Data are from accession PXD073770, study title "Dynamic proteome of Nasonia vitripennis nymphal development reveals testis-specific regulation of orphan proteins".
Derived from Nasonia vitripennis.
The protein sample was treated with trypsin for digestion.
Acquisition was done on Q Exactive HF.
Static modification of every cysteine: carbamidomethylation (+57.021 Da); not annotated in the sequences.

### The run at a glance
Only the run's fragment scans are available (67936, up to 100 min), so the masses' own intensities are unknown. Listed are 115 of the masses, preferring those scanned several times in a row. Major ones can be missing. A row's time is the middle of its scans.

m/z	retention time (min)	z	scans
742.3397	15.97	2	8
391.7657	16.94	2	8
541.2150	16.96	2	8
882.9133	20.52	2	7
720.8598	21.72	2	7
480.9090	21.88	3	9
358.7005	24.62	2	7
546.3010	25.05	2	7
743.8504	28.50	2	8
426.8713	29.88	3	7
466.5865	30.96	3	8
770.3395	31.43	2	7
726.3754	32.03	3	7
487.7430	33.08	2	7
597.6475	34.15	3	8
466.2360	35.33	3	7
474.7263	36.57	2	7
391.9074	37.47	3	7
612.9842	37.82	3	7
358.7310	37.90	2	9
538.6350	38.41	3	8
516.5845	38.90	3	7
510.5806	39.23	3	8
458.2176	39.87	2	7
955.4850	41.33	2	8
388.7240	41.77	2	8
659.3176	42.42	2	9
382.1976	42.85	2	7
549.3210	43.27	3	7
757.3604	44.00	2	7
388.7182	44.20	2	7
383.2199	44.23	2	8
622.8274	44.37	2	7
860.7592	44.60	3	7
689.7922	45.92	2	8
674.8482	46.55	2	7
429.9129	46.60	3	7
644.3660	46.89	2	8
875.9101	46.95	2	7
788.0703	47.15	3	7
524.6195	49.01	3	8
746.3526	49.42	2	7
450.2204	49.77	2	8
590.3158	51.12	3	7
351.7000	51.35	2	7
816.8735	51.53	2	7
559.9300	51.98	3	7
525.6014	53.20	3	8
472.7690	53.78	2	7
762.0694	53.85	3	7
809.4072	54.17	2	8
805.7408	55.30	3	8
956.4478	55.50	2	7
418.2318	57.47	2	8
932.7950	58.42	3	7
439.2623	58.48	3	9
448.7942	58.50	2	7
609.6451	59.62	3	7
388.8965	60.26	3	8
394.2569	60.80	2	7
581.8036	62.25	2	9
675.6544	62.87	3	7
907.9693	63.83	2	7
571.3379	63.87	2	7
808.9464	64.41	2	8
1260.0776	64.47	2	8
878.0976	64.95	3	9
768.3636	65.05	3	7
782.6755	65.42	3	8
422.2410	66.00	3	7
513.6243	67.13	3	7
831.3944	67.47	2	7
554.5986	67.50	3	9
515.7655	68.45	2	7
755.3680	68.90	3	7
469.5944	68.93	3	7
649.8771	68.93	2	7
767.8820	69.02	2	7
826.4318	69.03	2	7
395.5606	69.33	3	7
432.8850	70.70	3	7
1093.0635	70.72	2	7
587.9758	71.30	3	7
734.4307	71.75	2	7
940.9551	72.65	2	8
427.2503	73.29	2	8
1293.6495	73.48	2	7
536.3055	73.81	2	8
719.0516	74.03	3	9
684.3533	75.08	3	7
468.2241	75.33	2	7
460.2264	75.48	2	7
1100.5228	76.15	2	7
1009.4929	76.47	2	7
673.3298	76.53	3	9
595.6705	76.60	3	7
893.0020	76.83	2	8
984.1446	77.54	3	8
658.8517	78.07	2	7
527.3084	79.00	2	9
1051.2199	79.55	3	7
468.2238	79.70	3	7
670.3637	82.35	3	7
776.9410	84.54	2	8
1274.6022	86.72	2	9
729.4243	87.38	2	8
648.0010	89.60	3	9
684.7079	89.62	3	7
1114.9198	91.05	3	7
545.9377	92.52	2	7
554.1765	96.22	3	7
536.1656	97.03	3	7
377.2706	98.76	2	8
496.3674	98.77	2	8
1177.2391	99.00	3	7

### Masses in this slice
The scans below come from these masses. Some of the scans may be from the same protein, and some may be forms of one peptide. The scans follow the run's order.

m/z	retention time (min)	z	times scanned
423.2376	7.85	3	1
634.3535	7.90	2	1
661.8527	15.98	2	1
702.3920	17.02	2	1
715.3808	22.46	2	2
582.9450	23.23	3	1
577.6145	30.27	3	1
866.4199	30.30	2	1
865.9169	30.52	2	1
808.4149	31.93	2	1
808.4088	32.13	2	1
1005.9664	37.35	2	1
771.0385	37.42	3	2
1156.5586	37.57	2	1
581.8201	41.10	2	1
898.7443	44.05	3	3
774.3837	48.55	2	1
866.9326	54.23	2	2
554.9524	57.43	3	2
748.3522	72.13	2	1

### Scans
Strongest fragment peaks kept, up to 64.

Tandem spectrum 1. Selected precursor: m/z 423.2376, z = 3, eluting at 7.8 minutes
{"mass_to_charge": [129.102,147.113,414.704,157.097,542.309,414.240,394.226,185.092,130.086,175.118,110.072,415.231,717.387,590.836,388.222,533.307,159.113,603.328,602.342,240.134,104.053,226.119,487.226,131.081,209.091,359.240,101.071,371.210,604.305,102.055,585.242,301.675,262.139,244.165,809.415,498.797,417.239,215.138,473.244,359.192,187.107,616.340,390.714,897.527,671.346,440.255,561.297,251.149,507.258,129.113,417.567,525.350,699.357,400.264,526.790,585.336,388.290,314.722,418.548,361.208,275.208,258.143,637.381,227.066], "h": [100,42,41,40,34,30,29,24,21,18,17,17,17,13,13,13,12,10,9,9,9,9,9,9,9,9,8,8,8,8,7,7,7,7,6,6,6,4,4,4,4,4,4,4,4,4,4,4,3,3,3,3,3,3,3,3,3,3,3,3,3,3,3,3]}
Interpretation: SPSVEKDHIKK [high]
Protein: Microtubule-associated protein futsch (A0A7M7HGD8)
What each peak is: 147.113 = y1; 275.208 = y2; 388.290 = y3; 525.350 = y4; 498.797 = y8++; 542.309 = y9++; 590.836 = y10++; 394.226 = y10+++; 185.092 = b2; 561.297 = b10++; 129.102 = y1-H2O; 130.086 = y1-NH3; 440.255 = y7-H2O++; 533.307 = y9-H2O++; 157.097 = a2; 417.239 = p-H2O+++; 417.567 = p-NH3+++; 102.055 = E immonium; 110.072 = H immonium

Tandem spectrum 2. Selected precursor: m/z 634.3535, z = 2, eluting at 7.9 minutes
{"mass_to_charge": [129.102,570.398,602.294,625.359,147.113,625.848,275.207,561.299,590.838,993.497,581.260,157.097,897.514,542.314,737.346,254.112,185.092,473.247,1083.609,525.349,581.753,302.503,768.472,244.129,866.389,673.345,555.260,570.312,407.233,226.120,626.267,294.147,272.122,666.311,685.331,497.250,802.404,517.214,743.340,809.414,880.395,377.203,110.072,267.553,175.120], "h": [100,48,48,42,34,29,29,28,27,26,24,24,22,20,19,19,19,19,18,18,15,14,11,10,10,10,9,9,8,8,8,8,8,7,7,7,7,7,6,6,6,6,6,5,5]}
Same neutral mass as scan 1, at another charge and at about the same time. Shared peaks include scan 1's b2, b10++, y1, y2, y4, y9++ and y10++.
Interpretation: SPSVEKDHIKK [high]
Protein: Microtubule-associated protein futsch (A0A7M7HGD8)
What each peak is: 147.113 = y1; 275.207 = y2; 525.349 = y4; 768.472 = y6; 897.514 = y7; 1083.609 = y9; 542.314 = y9++; 590.838 = y10++; 185.092 = b2; 272.122 = b3; 993.497 = b9; 497.250 = b9++; 561.299 = b10++; 129.102 = y1-H2O; 254.112 = b3-H2O; 157.097 = a2; 244.129 = a3; 625.848 = p-NH3++; 110.072 = H immonium

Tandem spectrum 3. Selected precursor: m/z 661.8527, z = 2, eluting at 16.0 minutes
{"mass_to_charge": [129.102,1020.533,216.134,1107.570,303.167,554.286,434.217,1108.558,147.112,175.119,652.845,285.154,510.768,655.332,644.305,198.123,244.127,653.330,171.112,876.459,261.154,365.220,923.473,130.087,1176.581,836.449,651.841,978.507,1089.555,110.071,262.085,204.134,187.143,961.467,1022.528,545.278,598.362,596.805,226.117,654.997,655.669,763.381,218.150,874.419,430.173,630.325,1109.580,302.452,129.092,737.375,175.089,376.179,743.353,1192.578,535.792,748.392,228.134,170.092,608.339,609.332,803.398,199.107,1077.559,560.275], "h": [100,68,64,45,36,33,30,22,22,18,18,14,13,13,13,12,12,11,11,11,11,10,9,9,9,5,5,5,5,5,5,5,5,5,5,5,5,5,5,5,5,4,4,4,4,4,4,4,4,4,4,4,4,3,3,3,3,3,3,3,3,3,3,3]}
Interpretation: SKSPSVEKDFAK [high]
Protein: Microtubule-associated protein futsch (A0A7M7HGD8)
What each peak is: 147.112 = y1; 218.150 = y2; 365.220 = y3; 608.339 = y5; 737.375 = y6; 836.449 = y7; 923.473 = y8; 1020.533 = y9; 510.768 = y9++; 1107.570 = y10; 554.286 = y10++; 216.134 = b2; 303.167 = b3; 1176.581 = b11; 129.102 = y1-H2O; 130.087 = y1-NH3; 1089.555 = y10-H2O; 545.278 = y10-H2O++; 609.332 = y11-H2O++; 198.123 = b2-H2O; 199.107 = b2-NH3; 285.154 = b3-H2O; 652.845 = p-H2O++; 653.330 = p-NH3++; 244.127 = internal KD

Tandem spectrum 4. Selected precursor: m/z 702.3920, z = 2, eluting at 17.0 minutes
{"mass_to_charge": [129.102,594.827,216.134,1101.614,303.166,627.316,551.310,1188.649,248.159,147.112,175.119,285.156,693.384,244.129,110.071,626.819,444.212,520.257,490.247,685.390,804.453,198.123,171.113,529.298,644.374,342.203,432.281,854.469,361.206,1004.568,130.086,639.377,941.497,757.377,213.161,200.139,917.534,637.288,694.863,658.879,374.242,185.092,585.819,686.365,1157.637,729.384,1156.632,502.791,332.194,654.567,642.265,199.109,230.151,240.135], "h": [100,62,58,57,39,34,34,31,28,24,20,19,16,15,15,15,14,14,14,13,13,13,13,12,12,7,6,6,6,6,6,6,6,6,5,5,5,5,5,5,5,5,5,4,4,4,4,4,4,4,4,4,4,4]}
Interpretation: SKSPSIEKDAITK [high]
Protein: Microtubule-associated protein futsch (A0A7M7HGD8)
What each peak is: 147.112 = y1; 248.159 = y2; 432.281 = y4; 804.453 = y7; 917.534 = y8; 1004.568 = y9; 502.791 = y9++; 1101.614 = y10; 551.310 = y10++; 1188.649 = y11; 594.827 = y11++; 658.879 = y12++; 216.134 = b2; 303.166 = b3; 729.384 = b7; 1156.632 = b11; 129.102 = y1-H2O; 130.086 = y1-NH3; 230.151 = y2-H2O; 529.298 = y5-H2O; 585.819 = y11-H2O++; 198.123 = b2-H2O; 199.109 = b2-NH3; 285.156 = b3-H2O; 693.384 = p-H2O++; 185.092 = internal SP; 244.129 = internal KD; 444.212 = internal EKDA; 1157.637 = b11 isotope

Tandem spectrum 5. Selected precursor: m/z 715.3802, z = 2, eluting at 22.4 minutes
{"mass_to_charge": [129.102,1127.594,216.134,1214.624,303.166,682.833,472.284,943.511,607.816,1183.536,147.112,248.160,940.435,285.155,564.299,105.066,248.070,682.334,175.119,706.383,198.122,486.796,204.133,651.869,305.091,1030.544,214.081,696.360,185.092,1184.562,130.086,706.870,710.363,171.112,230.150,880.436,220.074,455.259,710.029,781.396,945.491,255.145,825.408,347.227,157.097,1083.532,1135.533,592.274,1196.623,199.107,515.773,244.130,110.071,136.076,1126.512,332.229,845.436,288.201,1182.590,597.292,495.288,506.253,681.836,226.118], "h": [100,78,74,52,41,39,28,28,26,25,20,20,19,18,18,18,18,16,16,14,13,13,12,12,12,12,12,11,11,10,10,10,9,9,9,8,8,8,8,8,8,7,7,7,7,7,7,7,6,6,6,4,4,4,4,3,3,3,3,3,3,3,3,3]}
Interpretation: SKSPSPEQEIVTK [high]
Protein: Microtubule-associated protein futsch (A0A7M7HGD8)
What each peak is: 147.112 = y1; 248.160 = y2; 347.227 = y3; 943.511 = y8; 1030.544 = y9; 515.773 = y9++; 1127.594 = y10; 564.299 = y10++; 1214.624 = y11; 607.816 = y11++; 216.134 = b2; 303.166 = b3; 1083.532 = b10; 1182.590 = b11; 129.102 = y1-H2O; 130.086 = y1-NH3; 230.150 = y2-H2O; 1196.623 = y11-H2O; 198.122 = b2-H2O; 199.107 = b2-NH3; 285.155 = b3-H2O; 706.870 = p-NH3++; 157.097 = internal SP-CO; 185.092 = internal SP
Another precursor seems to contribute: SCGWDESNYKGK [z=2] - 204.133 = y2; 248.070 = b2; 305.091 = b3; 332.229 = y3; 495.288 = y4; 825.408 = y7; 940.435 = y8; 1126.512 = y9; 1183.536 = y10

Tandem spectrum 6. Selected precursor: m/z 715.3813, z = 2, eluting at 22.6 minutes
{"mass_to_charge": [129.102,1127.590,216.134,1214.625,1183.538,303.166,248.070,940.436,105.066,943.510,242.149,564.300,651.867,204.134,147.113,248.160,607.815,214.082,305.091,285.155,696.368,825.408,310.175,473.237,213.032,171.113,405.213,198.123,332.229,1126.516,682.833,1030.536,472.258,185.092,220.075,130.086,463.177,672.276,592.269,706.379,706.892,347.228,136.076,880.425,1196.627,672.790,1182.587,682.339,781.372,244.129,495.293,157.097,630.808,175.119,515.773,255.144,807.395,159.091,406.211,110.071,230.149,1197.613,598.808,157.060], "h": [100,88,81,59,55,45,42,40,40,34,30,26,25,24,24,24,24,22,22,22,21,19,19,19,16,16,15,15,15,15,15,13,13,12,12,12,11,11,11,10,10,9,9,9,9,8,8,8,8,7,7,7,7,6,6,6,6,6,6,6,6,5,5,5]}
Same precursor as scan 5 and at about the same time. Shared peaks include that scan's y3, y8, y9, y9++, y10, y10++, y11 and y11++.
Interpretation: SKSPSPEQEIVTK [high]
Protein: Microtubule-associated protein futsch (A0A7M7HGD8)
What each peak is: 147.113 = y1; 248.160 = y2; 347.228 = y3; 943.510 = y8; 472.258 = y8++; 1030.536 = y9; 515.773 = y9++; 1127.590 = y10; 564.300 = y10++; 1214.625 = y11; 607.815 = y11++; 216.134 = b2; 303.166 = b3; 129.102 = y1-H2O; 130.086 = y1-NH3; 230.149 = y2-H2O; 598.808 = y11-H2O++; 198.123 = b2-H2O; 285.155 = b3-H2O; 706.379 = p-H2O++; 157.097 = internal SP-CO; 185.092 = internal SP
Another precursor seems to contribute: SCGWDESNYKGK [z=2] - 204.134 = y2; 248.070 = b2; 305.091 = b3; 332.229 = y3; 495.293 = y4; 696.368 = y6; 825.408 = y7; 940.436 = y8; 1126.516 = y9; 1183.538 = y10

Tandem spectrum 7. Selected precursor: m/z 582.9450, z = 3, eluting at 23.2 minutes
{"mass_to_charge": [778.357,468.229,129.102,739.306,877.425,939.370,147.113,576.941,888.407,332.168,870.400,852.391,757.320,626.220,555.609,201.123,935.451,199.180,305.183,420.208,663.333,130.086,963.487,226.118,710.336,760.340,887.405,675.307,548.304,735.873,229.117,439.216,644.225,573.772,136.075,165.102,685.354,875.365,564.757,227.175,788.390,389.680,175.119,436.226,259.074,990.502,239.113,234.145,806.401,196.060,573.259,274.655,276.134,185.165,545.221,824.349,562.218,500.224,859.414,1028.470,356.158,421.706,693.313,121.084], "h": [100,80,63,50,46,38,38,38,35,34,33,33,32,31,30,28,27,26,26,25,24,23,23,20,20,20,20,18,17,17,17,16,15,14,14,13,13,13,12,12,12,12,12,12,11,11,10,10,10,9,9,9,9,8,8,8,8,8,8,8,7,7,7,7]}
Interpretation: EM[+15.9949]THELLVDDKDASK [high]
Protein: Microtubule-associated protein futsch (A0A7M7HGD8)
What each peak is: 147.113 = y1; 234.145 = y2; 305.183 = y3; 420.208 = y4; 548.304 = y5; 274.655 = y5++; 663.333 = y6; 332.168 = y6++; 778.357 = y7; 389.680 = y7++; 877.425 = y8; 439.216 = y8++; 990.502 = y9; 685.354 = y12++; 735.873 = y13++; 644.225 = b5; 757.320 = b6; 870.400 = b7; 129.102 = y1-H2O; 130.086 = y1-NH3; 760.340 = y7-H2O; 859.414 = y8-H2O; 259.074 = b2-H2O; 626.220 = b5-H2O; 739.306 = b6-H2O; 806.401 = b7-CH4SO; 852.391 = b7-H2O; 576.941 = p-H2O+++; 199.180 = internal LL-CO; 227.175 = internal LL; 239.113 = internal TH

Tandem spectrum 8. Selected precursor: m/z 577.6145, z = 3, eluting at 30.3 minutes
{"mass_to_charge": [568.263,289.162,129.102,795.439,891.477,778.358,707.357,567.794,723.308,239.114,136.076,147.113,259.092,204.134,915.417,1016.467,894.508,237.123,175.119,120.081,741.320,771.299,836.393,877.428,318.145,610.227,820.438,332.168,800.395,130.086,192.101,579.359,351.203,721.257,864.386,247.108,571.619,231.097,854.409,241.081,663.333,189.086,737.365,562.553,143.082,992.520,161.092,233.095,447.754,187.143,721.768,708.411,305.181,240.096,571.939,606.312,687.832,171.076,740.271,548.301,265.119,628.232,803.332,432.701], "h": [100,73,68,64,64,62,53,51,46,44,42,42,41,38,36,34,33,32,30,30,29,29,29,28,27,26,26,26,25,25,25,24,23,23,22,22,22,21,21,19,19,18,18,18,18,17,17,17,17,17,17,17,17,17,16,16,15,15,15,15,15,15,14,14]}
Compared with scan 7, this peptide measures about 15.99 Da lighter. Recurring here: that scan's y1, y3, y5, y6, y6++, y7 and y8. Moved by the same mass: scan 7's b5 to 628.232, b6 to 741.320, b7 to 854.409.
Interpretation: EMTHELLVDDKDASK [high]
Protein: Microtubule-associated protein futsch (A0A7M7HGD8)
What each peak is: 147.113 = y1; 305.181 = y3; 548.301 = y5; 663.333 = y6; 332.168 = y6++; 778.358 = y7; 877.428 = y8; 628.232 = b5; 741.320 = b6; 854.409 = b7; 129.102 = y1-H2O; 130.086 = y1-NH3; 610.227 = b5-H2O; 723.308 = b6-H2O; 836.393 = b7-H2O; 233.095 = a2; 571.619 = p-H2O+++; 571.939 = p-NH3+++
Another precursor seems to contribute: YTALTSGDTVK [z=2] - 265.119 = b2; 606.312 = y6; 707.357 = y7; 820.438 = y8; 891.477 = y9; 992.520 = y10

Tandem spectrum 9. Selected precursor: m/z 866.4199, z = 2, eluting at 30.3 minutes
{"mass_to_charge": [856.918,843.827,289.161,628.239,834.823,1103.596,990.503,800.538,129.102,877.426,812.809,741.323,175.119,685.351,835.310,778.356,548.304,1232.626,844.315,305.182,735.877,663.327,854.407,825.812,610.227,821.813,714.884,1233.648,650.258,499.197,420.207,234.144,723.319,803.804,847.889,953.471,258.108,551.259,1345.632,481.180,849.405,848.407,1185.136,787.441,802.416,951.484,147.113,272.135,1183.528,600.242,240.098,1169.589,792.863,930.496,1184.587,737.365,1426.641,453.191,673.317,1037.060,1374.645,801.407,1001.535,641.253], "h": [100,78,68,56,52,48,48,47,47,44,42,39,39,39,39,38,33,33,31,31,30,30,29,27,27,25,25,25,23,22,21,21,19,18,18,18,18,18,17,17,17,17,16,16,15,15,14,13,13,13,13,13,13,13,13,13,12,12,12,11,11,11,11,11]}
Interpretation: EMTHELLVDDKDASK picked at isotope +1 [high]
Protein: Microtubule-associated protein futsch (A0A7M7HGD8)
What each peak is: 147.113 = y1; 234.144 = y2; 305.182 = y3; 420.207 = y4; 548.304 = y5; 663.327 = y6; 778.356 = y7; 877.426 = y8; 990.503 = y9; 1103.596 = y10; 1232.626 = y11; 685.351 = y12++; 735.877 = y13++; 499.197 = b4; 628.239 = b5; 741.323 = b6; 854.407 = b7; 953.471 = b8; 1183.528 = b10; 1426.641 = b12; 792.863 = b14++; 129.102 = y1-H2O; 610.227 = b5-H2O; 723.319 = b6-H2O; 600.242 = a5; 856.918 = p-H2O++

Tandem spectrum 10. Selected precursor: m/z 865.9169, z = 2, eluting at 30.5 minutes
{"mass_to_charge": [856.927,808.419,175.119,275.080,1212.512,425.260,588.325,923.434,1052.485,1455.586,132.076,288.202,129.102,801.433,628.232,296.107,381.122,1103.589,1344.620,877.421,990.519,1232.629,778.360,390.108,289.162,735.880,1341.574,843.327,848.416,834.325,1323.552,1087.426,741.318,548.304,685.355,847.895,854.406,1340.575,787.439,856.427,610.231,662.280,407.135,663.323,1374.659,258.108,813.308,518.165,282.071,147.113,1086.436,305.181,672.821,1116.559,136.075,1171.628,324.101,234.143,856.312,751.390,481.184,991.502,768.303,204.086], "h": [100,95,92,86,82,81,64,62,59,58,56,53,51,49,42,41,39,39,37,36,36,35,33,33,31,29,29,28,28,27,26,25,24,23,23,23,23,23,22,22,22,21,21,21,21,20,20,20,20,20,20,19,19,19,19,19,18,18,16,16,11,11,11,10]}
The same neutral mass as scan 8, in a different charge state and at about the same time. Recurring here: that scan's b6, b7, y1, y3, y5, y6, y7 and y8.
Interpretation: EMTHELLVDDKDASK [high]
Protein: Microtubule-associated protein futsch (A0A7M7HGD8)
What each peak is: 147.113 = y1; 234.143 = y2; 305.181 = y3; 548.304 = y5; 663.323 = y6; 778.360 = y7; 877.421 = y8; 990.519 = y9; 1103.589 = y10; 1232.629 = y11; 685.355 = y12++; 735.880 = y13++; 628.232 = b5; 741.318 = b6; 854.406 = b7; 129.102 = y1-H2O; 481.184 = b4-H2O; 610.231 = b5-H2O; 856.927 = p-H2O++
Another precursor seems to contribute: NCDQCEDGYYHIR [z=2] - 175.119 = y1; 275.080 = b2; 288.202 = y2; 390.108 = b3; 425.260 = y3; 518.165 = b4; 588.325 = y4; 751.390 = y5; 923.434 = y7; 1212.512 = y9; 1455.586 = y11

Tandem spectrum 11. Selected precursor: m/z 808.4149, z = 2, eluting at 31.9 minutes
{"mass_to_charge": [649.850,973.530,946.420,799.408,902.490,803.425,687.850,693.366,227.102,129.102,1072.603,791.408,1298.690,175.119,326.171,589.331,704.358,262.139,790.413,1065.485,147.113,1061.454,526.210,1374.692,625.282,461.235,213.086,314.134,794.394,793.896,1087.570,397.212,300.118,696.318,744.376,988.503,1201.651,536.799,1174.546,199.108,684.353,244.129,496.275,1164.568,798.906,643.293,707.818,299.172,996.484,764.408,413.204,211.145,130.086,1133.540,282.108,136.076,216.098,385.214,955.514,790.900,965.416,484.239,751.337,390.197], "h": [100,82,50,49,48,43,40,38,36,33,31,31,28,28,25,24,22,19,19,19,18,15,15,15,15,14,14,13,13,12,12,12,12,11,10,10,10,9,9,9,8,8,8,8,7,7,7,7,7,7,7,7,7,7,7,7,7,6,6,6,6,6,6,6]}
Interpretation: ETSPEVAVVDKAQDK [high]
Protein: Microtubule-associated protein futsch (A0A7M7HGD8)
What each peak is: 147.113 = y1; 262.139 = y2; 390.197 = y3; 461.235 = y4; 589.331 = y5; 704.358 = y6; 803.425 = y7; 902.490 = y8; 973.530 = y9; 1072.603 = y10; 536.799 = y10++; 1201.651 = y11; 1298.690 = y12; 649.850 = y12++; 693.366 = y13++; 643.293 = b6; 129.102 = y1-H2O; 130.086 = y1-NH3; 244.129 = y2-H2O; 955.514 = y9-H2O; 213.086 = b2-H2O; 300.118 = b3-H2O; 526.210 = b5-H2O; 625.282 = b6-H2O; 696.318 = b7-H2O; 799.408 = p-H2O++; 199.108 = internal PE-CO; 227.102 = internal PE; 314.134 = internal SPE; 326.171 = internal PEV; 413.204 = internal SPEV; 496.275 = internal PEVAV

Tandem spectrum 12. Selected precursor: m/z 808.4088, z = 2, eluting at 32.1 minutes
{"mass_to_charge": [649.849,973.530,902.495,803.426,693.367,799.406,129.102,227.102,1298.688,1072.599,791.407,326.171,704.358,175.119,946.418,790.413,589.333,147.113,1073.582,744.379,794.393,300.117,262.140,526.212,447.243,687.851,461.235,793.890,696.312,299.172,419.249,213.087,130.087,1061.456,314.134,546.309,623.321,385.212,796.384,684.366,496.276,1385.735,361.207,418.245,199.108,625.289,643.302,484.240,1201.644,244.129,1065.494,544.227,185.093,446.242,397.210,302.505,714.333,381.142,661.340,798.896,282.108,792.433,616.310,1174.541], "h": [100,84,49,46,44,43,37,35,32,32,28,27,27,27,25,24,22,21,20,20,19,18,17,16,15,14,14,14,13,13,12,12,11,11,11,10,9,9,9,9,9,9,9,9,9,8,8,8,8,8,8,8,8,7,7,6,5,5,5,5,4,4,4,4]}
Same precursor as scan 11 and at about the same time. Recurring here: that scan's y7, y8, y9, y10, y11, y12, y12++ and y13++.
Interpretation: ETSPEVAVVDKAQDK [high]
Protein: Microtubule-associated protein futsch (A0A7M7HGD8)
What each peak is: 147.113 = y1; 262.140 = y2; 461.235 = y4; 589.333 = y5; 704.358 = y6; 803.426 = y7; 902.495 = y8; 973.530 = y9; 1072.599 = y10; 1201.644 = y11; 1298.688 = y12; 649.849 = y12++; 1385.735 = y13; 693.367 = y13++; 544.227 = b5; 643.302 = b6; 714.333 = b7; 129.102 = y1-H2O; 130.087 = y1-NH3; 244.129 = y2-H2O; 684.366 = y13-H2O++; 213.087 = b2-H2O; 300.117 = b3-H2O; 526.212 = b5-H2O; 625.289 = b6-H2O; 696.312 = b7-H2O; 799.406 = p-H2O++; 185.093 = internal SP; 199.108 = internal PE-CO; 227.102 = internal PE; 314.134 = internal SPE; 326.171 = internal PEV; 397.210 = internal PEVA; 496.276 = internal PEVAV

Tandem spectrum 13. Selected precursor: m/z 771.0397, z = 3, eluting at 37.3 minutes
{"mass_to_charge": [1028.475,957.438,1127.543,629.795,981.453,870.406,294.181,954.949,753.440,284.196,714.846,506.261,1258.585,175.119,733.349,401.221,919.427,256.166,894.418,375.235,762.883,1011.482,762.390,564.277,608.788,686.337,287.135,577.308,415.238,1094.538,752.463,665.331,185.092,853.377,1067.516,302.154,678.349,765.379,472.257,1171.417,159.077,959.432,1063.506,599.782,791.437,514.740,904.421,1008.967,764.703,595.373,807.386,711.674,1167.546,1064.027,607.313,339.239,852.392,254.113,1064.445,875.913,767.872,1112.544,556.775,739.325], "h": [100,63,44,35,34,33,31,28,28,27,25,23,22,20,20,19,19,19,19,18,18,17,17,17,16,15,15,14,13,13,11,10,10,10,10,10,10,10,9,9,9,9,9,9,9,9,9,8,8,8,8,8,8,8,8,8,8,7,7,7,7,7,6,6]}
Interpretation: SPSVEKDTDKEISSEATPDFK picked at isotope +1 [high]
Protein: Microtubule-associated protein futsch (A0A7M7HGD8)
What each peak is: 294.181 = y2; 506.261 = y4; 607.313 = y5; 678.349 = y6; 807.386 = y7; 894.418 = y8; 981.453 = y9; 1094.538 = y10; 1063.506 = y19++; 185.092 = b2; 959.432 = b9; 608.788 = b11++; 665.331 = b12++; 1008.967 = b19++; 1011.482 = y18-NH3++; 254.113 = b3-H2O; 599.782 = b11-H2O++; 764.703 = p-H2O+++

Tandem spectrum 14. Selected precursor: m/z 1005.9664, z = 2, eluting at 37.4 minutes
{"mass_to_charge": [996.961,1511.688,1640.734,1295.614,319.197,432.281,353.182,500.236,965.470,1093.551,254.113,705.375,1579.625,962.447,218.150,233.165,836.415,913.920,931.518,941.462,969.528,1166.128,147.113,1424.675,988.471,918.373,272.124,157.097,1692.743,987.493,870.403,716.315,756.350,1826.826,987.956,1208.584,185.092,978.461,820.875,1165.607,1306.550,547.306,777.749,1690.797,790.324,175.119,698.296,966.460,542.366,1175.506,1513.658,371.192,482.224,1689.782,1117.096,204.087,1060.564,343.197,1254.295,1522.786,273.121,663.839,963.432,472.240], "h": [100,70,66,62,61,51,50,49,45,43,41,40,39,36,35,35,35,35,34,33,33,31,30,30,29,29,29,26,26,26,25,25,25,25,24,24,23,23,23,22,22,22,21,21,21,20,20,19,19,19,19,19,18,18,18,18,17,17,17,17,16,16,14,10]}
Interpretation: SPSVESESDKEMSADLTAK [high]
Protein: Microtubule-associated protein futsch (A0A7M7HGD8)
What each peak is: 147.113 = y1; 218.150 = y2; 319.197 = y3; 432.281 = y4; 547.306 = y5; 705.375 = y7; 836.415 = y8; 965.470 = y9; 1093.551 = y10; 1208.584 = y11; 1295.614 = y12; 1511.688 = y14; 756.350 = y14++; 1640.734 = y15; 820.875 = y15++; 870.403 = y16++; 1826.826 = y17; 913.920 = y17++; 962.447 = y18++; 185.092 = b2; 272.124 = b3; 371.192 = b4; 500.236 = b5; 716.315 = b7; 918.373 = b9; 1175.506 = b11; 1306.550 = b12; 1579.625 = b15; 790.324 = b15++; 1692.743 = b16; 254.113 = b3-H2O; 353.182 = b4-H2O; 482.224 = b5-H2O; 698.296 = b7-H2O; 157.097 = a2; 343.197 = a4; 472.240 = a5; 996.961 = p-H2O++

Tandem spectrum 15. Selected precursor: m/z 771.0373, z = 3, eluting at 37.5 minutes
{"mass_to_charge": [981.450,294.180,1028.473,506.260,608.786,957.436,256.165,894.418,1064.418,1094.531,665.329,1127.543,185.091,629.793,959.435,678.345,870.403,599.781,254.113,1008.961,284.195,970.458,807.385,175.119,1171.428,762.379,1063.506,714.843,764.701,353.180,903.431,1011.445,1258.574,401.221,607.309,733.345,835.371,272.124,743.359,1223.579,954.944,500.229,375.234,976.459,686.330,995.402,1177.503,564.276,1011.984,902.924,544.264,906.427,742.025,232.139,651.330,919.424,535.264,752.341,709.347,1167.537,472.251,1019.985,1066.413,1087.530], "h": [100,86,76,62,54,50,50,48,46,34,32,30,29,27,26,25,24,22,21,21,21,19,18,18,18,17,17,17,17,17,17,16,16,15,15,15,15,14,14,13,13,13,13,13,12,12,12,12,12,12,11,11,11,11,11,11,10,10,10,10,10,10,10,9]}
Interpretation: SPSVEKDTDKEISSEATPDFK picked at isotope +1 [high]
Protein: Microtubule-associated protein futsch (A0A7M7HGD8)
What each peak is: 294.180 = y2; 506.260 = y4; 607.309 = y5; 678.345 = y6; 807.385 = y7; 894.418 = y8; 981.450 = y9; 1094.531 = y10; 1223.579 = y11; 970.458 = y17++; 1019.985 = y18++; 1063.506 = y19++; 185.091 = b2; 272.124 = b3; 500.229 = b5; 743.359 = b7; 959.435 = b9; 1087.530 = b10; 544.264 = b10++; 608.786 = b11++; 665.329 = b12++; 902.924 = b17++; 1008.961 = b19++; 254.113 = b3-H2O; 353.180 = b4-H2O; 535.264 = b10-H2O++; 599.781 = b11-H2O++; 764.701 = p-H2O+++; 903.431 = b17++ isotope

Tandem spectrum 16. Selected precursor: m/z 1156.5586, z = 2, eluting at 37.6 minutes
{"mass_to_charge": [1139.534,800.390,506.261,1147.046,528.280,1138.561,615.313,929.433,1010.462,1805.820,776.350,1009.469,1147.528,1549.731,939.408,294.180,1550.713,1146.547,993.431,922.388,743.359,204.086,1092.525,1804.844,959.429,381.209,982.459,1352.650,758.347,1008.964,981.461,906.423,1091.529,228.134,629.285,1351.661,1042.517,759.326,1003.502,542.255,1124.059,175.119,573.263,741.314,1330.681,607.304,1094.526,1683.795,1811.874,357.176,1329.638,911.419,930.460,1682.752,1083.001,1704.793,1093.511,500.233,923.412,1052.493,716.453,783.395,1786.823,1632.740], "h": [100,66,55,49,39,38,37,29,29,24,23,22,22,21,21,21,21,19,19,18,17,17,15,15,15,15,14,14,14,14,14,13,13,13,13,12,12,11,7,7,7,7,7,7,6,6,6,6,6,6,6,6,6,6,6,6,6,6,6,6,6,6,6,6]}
Interpretation: SPSVEKDTDKEISSEATPDFK picked at isotope +2 [high]
Protein: Microtubule-associated protein futsch (A0A7M7HGD8)
What each peak is: 294.180 = y2; 506.261 = y4; 607.304 = y5; 981.461 = y9; 1094.526 = y10; 1351.661 = y12; 1682.752 = y15; 500.233 = b5; 743.359 = b7; 959.429 = b9; 1329.638 = b12; 1632.740 = b15; 1804.844 = b17; 1008.964 = b19++; 1549.731 = y14-H2O; 1550.713 = y14-NH3; 1786.823 = b17-H2O; 1146.547 = p-H2O++; 1147.046 = p-NH3++; 982.459 = y9 isotope; 1009.469 = b19++ isotope

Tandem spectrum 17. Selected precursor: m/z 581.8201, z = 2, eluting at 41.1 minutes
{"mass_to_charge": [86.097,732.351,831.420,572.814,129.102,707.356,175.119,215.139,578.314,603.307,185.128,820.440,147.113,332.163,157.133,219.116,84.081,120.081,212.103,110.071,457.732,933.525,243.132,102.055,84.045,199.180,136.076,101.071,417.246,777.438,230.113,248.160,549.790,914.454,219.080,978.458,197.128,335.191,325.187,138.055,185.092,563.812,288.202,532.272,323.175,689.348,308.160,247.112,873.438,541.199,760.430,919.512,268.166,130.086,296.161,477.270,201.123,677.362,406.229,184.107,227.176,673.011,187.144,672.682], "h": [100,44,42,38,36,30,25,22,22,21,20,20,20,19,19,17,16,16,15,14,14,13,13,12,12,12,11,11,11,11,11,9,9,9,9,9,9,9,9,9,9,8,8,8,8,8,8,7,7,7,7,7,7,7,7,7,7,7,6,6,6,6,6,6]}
Interpretation: QTLLETAASTK [high]
Protein: Microtubule-associated protein futsch (A0A7M7HGD8)
What each peak is: 147.113 = y1; 248.160 = y2; 335.191 = y3; 406.229 = y4; 477.270 = y5; 578.314 = y6; 707.356 = y7; 820.440 = y8; 933.525 = y9; 230.113 = b2; 129.102 = y1-H2O; 130.086 = y1-NH3; 689.348 = y7-H2O; 212.103 = b2-H2O; 325.187 = b3-H2O; 101.071 = a1; 572.814 = p-H2O++; 84.045 = E-H2O immonium; 84.081 = K-NH3 immonium; 86.097 = L/I immonium; 102.055 = E immonium
Another precursor seems to contribute: LAM[+15.9949]VEADLER [z=2] - 175.119 = y1; 185.128 = b2; 332.163 = b3; 417.246 = y3; 532.272 = y4; 603.307 = y5; 732.351 = y6; 831.420 = y7; 978.458 = y8

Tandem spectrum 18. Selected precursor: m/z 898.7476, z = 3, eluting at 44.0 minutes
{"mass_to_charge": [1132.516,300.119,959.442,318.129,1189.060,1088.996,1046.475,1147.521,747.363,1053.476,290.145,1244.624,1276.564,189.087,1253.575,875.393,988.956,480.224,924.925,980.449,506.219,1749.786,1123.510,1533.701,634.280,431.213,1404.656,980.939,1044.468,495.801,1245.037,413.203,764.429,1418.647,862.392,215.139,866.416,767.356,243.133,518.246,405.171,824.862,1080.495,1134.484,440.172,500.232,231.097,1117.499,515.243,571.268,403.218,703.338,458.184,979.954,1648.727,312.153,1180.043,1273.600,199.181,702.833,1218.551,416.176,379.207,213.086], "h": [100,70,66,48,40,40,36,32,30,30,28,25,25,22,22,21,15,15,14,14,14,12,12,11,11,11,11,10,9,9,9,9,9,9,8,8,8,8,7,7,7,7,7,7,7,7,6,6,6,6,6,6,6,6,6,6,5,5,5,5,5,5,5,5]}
Interpretation: STELSAEQVTDEKETSPDLQTDDR [high]
Protein: Microtubule-associated protein futsch (A0A7M7HGD8)
What each peak is: 290.145 = y2; 405.171 = y3; 506.219 = y4; 634.280 = y5; 747.363 = y6; 862.392 = y7; 959.442 = y8; 480.224 = y8++; 1046.475 = y9; 1147.521 = y10; 1276.564 = y11; 1404.656 = y12; 702.833 = y12++; 1533.701 = y13; 767.356 = y13++; 824.862 = y14++; 1749.786 = y15; 875.393 = y15++; 924.925 = y16++; 988.956 = y17++; 1053.476 = y18++; 1088.996 = y19++; 1132.516 = y20++; 1189.060 = y21++; 1253.575 = y22++; 189.087 = b2; 318.129 = b3; 431.213 = b4; 518.246 = b5; 979.954 = y17-H2O++; 980.449 = y17-NH3++; 1044.468 = y18-H2O++; 1123.510 = y20-H2O++; 1180.043 = y21-H2O++; 300.119 = b3-H2O; 413.203 = b4-H2O; 500.232 = b5-H2O; 571.268 = b6-H2O; 403.218 = a4; 213.086 = internal PD; 215.139 = internal EL-CO; 231.097 = internal TE; 243.133 = internal EL; 416.176 = internal SAEQ; 703.338 = y12++ isotope

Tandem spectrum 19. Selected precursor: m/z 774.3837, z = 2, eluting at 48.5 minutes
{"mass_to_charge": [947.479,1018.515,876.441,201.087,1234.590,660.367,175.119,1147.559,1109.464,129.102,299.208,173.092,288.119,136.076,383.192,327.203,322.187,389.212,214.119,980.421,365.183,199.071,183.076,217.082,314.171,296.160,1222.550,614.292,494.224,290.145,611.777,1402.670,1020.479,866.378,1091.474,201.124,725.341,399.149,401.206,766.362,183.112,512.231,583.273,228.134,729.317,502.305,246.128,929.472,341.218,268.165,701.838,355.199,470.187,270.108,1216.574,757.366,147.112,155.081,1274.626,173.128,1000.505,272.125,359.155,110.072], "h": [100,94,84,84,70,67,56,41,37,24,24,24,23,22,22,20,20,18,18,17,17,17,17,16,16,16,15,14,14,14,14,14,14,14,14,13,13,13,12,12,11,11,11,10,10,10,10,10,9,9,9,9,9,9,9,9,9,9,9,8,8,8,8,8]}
Interpretation: EALSEAATDGTIVDR [high]
Protein: Microtubule-associated protein futsch (A0A7M7HGD8)
What each peak is: 175.119 = y1; 290.145 = y2; 389.212 = y3; 660.367 = y6; 876.441 = y8; 947.479 = y9; 1018.515 = y10; 1147.559 = y11; 1234.590 = y12; 201.087 = b2; 314.171 = b3; 401.206 = b4; 929.472 = y9-H2O; 1000.505 = y10-H2O; 1216.574 = y12-H2O; 183.076 = b2-H2O; 296.160 = b3-H2O; 383.192 = b4-H2O; 512.231 = b5-H2O; 583.273 = b6-H2O; 173.092 = a2; 173.128 = internal LS-CO; 183.112 = internal LS-H2O; 199.071 = internal SE-H2O; 201.124 = internal LS; 217.082 = internal SE; 270.108 = internal SEA-H2O; 272.125 = internal EAA; 288.119 = internal SEA; 359.155 = internal SEAA
Another precursor seems to contribute: VGGLIENHDYEFR [z=2] - 214.119 = b3; 322.187 = y2; 327.203 = b4; 614.292 = y4; 729.317 = y5; 866.378 = y6; 980.421 = y7; 1109.464 = y8; 1222.550 = y9

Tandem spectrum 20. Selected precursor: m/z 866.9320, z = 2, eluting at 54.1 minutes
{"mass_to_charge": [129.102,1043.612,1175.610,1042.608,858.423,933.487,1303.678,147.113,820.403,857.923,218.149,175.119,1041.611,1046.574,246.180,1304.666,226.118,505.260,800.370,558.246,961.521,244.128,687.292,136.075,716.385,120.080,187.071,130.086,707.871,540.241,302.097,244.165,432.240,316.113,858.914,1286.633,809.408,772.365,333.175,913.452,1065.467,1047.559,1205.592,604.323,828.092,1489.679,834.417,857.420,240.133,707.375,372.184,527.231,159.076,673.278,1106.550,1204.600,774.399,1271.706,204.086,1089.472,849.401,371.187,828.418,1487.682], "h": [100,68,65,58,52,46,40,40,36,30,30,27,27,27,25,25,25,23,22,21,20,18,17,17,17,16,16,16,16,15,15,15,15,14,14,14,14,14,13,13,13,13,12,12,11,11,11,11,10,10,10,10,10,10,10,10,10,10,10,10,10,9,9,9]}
Interpretation: DADKQEILSEVTADAK [high]
Protein: Microtubule-associated protein futsch (A0A7M7HGD8)
What each peak is: 147.113 = y1; 218.149 = y2; 333.175 = y3; 505.260 = y5; 604.323 = y6; 820.403 = y8; 933.487 = y9; 1046.574 = y10; 1175.610 = y11; 1303.678 = y12; 716.385 = y13++; 809.408 = y15++; 187.071 = b2; 302.097 = b3; 558.246 = b5; 687.292 = b6; 800.370 = b7; 913.452 = b8; 129.102 = y1-H2O; 130.086 = y1-NH3; 1286.633 = y12-NH3; 707.375 = y13-H2O++; 707.871 = y13-NH3++; 540.241 = b5-H2O; 159.076 = a2; 857.923 = p-H2O++; 858.423 = p-NH3++; 244.128 = internal DK; 372.184 = internal DKQ
Another precursor seems to contribute: DADQKDVTSEIVADVK [z=2] - 246.180 = y2; 432.240 = y4; 673.278 = b6; 961.521 = y9; 1089.472 = b10; 1487.682 = b14

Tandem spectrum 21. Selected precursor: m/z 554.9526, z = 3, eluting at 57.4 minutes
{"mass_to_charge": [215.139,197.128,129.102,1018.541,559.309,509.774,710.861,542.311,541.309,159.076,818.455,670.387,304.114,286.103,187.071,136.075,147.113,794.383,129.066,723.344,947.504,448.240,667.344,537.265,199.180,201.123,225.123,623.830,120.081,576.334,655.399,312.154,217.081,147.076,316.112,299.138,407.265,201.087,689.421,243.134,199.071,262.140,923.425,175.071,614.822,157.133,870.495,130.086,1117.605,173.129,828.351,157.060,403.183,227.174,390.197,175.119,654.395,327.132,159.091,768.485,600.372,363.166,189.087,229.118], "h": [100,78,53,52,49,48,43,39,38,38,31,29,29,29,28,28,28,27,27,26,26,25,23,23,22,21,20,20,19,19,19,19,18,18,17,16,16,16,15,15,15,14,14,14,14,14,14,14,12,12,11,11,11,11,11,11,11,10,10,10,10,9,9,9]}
Interpretation: EISSEVAEEIKSVDK [high]
Protein: Microtubule-associated protein futsch (A0A7M7HGD8)
What each peak is: 147.113 = y1; 262.140 = y2; 448.240 = y4; 576.334 = y5; 689.421 = y6; 818.455 = y7; 947.504 = y8; 1018.541 = y9; 509.774 = y9++; 1117.605 = y10; 559.309 = y10++; 623.830 = y11++; 667.344 = y12++; 710.861 = y13++; 243.134 = b2; 129.102 = y1-H2O; 130.086 = y1-NH3; 614.822 = y11-H2O++; 225.123 = b2-H2O; 312.154 = b3-H2O; 215.139 = a2; 286.103 = internal SSE-H2O; 304.114 = internal SSE; 403.183 = internal SSEV

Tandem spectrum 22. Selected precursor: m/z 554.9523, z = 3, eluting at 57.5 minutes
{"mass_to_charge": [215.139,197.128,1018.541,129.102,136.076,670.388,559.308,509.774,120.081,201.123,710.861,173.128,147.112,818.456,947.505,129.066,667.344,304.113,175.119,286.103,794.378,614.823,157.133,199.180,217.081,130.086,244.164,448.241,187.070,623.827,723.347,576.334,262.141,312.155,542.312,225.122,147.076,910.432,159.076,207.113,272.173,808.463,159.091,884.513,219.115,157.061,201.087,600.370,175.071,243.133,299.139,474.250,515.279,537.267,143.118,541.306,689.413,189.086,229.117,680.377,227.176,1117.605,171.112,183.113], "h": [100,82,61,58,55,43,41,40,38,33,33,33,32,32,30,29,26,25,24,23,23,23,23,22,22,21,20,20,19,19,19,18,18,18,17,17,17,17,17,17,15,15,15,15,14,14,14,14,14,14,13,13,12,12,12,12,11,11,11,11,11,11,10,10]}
Same precursor as scan 21 and at about the same time. The peaks in common include that scan's y8, y9, y9++, y10, y10++, y11++, y12++ and y13++.
Interpretation: EISSEVAEEIKSVDK [high]
Protein: Microtubule-associated protein futsch (A0A7M7HGD8)
What each peak is: 147.112 = y1; 262.141 = y2; 448.241 = y4; 576.334 = y5; 689.413 = y6; 818.456 = y7; 947.505 = y8; 474.250 = y8++; 1018.541 = y9; 509.774 = y9++; 1117.605 = y10; 559.308 = y10++; 623.827 = y11++; 667.344 = y12++; 710.861 = y13++; 243.133 = b2; 129.102 = y1-H2O; 130.086 = y1-NH3; 614.823 = y11-H2O++; 225.122 = b2-H2O; 312.155 = b3-H2O; 215.139 = a2; 286.103 = internal SSE-H2O; 304.113 = internal SSE

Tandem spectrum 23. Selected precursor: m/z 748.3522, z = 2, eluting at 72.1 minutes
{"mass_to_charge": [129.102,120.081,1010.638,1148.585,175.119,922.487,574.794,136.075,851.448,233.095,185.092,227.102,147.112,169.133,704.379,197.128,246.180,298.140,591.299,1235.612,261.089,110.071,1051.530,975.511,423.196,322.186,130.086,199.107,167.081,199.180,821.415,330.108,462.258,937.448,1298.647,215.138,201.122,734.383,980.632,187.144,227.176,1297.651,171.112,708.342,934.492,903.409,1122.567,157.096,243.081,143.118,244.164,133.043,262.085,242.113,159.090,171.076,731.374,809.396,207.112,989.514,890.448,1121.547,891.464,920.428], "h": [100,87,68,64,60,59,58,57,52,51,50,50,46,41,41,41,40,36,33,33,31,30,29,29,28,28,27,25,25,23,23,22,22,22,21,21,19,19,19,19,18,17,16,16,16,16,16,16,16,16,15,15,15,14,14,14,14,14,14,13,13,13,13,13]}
Interpretation: EMSPEAFIETDVK [high]
Protein: Microtubule-associated protein futsch (A0A7M7HGD8)
What each peak is: 147.112 = y1; 246.180 = y2; 462.258 = y4; 591.299 = y5; 704.379 = y6; 851.448 = y7; 922.487 = y8; 1051.530 = y9; 1148.585 = y10; 574.794 = y10++; 1235.612 = y11; 261.089 = b2; 129.102 = y1-H2O; 130.086 = y1-NH3; 243.081 = b2-H2O; 330.108 = b3-H2O; 233.095 = a2; 298.140 = internal PEA; 120.081 = F immonium

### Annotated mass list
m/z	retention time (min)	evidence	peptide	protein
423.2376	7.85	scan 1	SPSVEKDHIKK	Microtubule-associated protein futsch (A0A7M7HGD8)
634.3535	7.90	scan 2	SPSVEKDHIKK	Microtubule-associated protein futsch (A0A7M7HGD8)
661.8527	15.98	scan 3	SKSPSVEKDFAK	Microtubule-associated protein futsch (A0A7M7HGD8)
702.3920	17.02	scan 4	SKSPSIEKDAITK	Microtubule-associated protein futsch (A0A7M7HGD8)
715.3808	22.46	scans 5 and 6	SKSPSPEQEIVTK	Microtubule-associated protein futsch (A0A7M7HGD8)
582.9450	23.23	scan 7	EM[+15.9949]THELLVDDKDASK	Microtubule-associated protein futsch (A0A7M7HGD8)
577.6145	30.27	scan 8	EMTHELLVDDKDASK	Microtubule-associated protein futsch (A0A7M7HGD8)
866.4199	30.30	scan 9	EMTHELLVDDKDASK picked at isotope +1	Microtubule-associated protein futsch (A0A7M7HGD8)
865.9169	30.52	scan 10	EMTHELLVDDKDASK	Microtubule-associated protein futsch (A0A7M7HGD8)
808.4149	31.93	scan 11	ETSPEVAVVDKAQDK	Microtubule-associated protein futsch (A0A7M7HGD8)
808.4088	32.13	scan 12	ETSPEVAVVDKAQDK	Microtubule-associated protein futsch (A0A7M7HGD8)
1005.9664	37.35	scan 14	SPSVESESDKEMSADLTAK	Microtubule-associated protein futsch (A0A7M7HGD8)
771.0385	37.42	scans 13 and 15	SPSVEKDTDKEISSEATPDFK picked at isotope +1	Microtubule-associated protein futsch (A0A7M7HGD8)
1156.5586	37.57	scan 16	SPSVEKDTDKEISSEATPDFK picked at isotope +2	Microtubule-associated protein futsch (A0A7M7HGD8)
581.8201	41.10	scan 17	QTLLETAASTK	Microtubule-associated protein futsch (A0A7M7HGD8)
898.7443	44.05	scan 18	STELSAEQVTDEKETSPDLQTDDR	Microtubule-associated protein futsch (A0A7M7HGD8)
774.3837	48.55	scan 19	EALSEAATDGTIVDR	Microtubule-associated protein futsch (A0A7M7HGD8)
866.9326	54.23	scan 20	DADKQEILSEVTADAK	Microtubule-associated protein futsch (A0A7M7HGD8)
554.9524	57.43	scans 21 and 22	EISSEVAEEIKSVDK	Microtubule-associated protein futsch (A0A7M7HGD8)
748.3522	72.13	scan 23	EMSPEAFIETDVK	Microtubule-associated protein futsch (A0A7M7HGD8)

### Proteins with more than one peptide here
- Scans 1, 2, 3, 4, 5, 6, 7, 8, 9, 10, 11, 12, 13, 14, 15, 16, 17, 18, 19, 20, 21, 22 and 23: 14 peptides of Microtubule-associated protein futsch (A0A7M7HGD8). These scans cover residues 2780-2795, 2853-2873, 2891-2901, 2935-2947, 3003-3014, 3016-3028, 3044-3058, 3087-3114, 3128-3142, 3197-3215, 3222-3247 and 3278-3301 of its 5421 residues.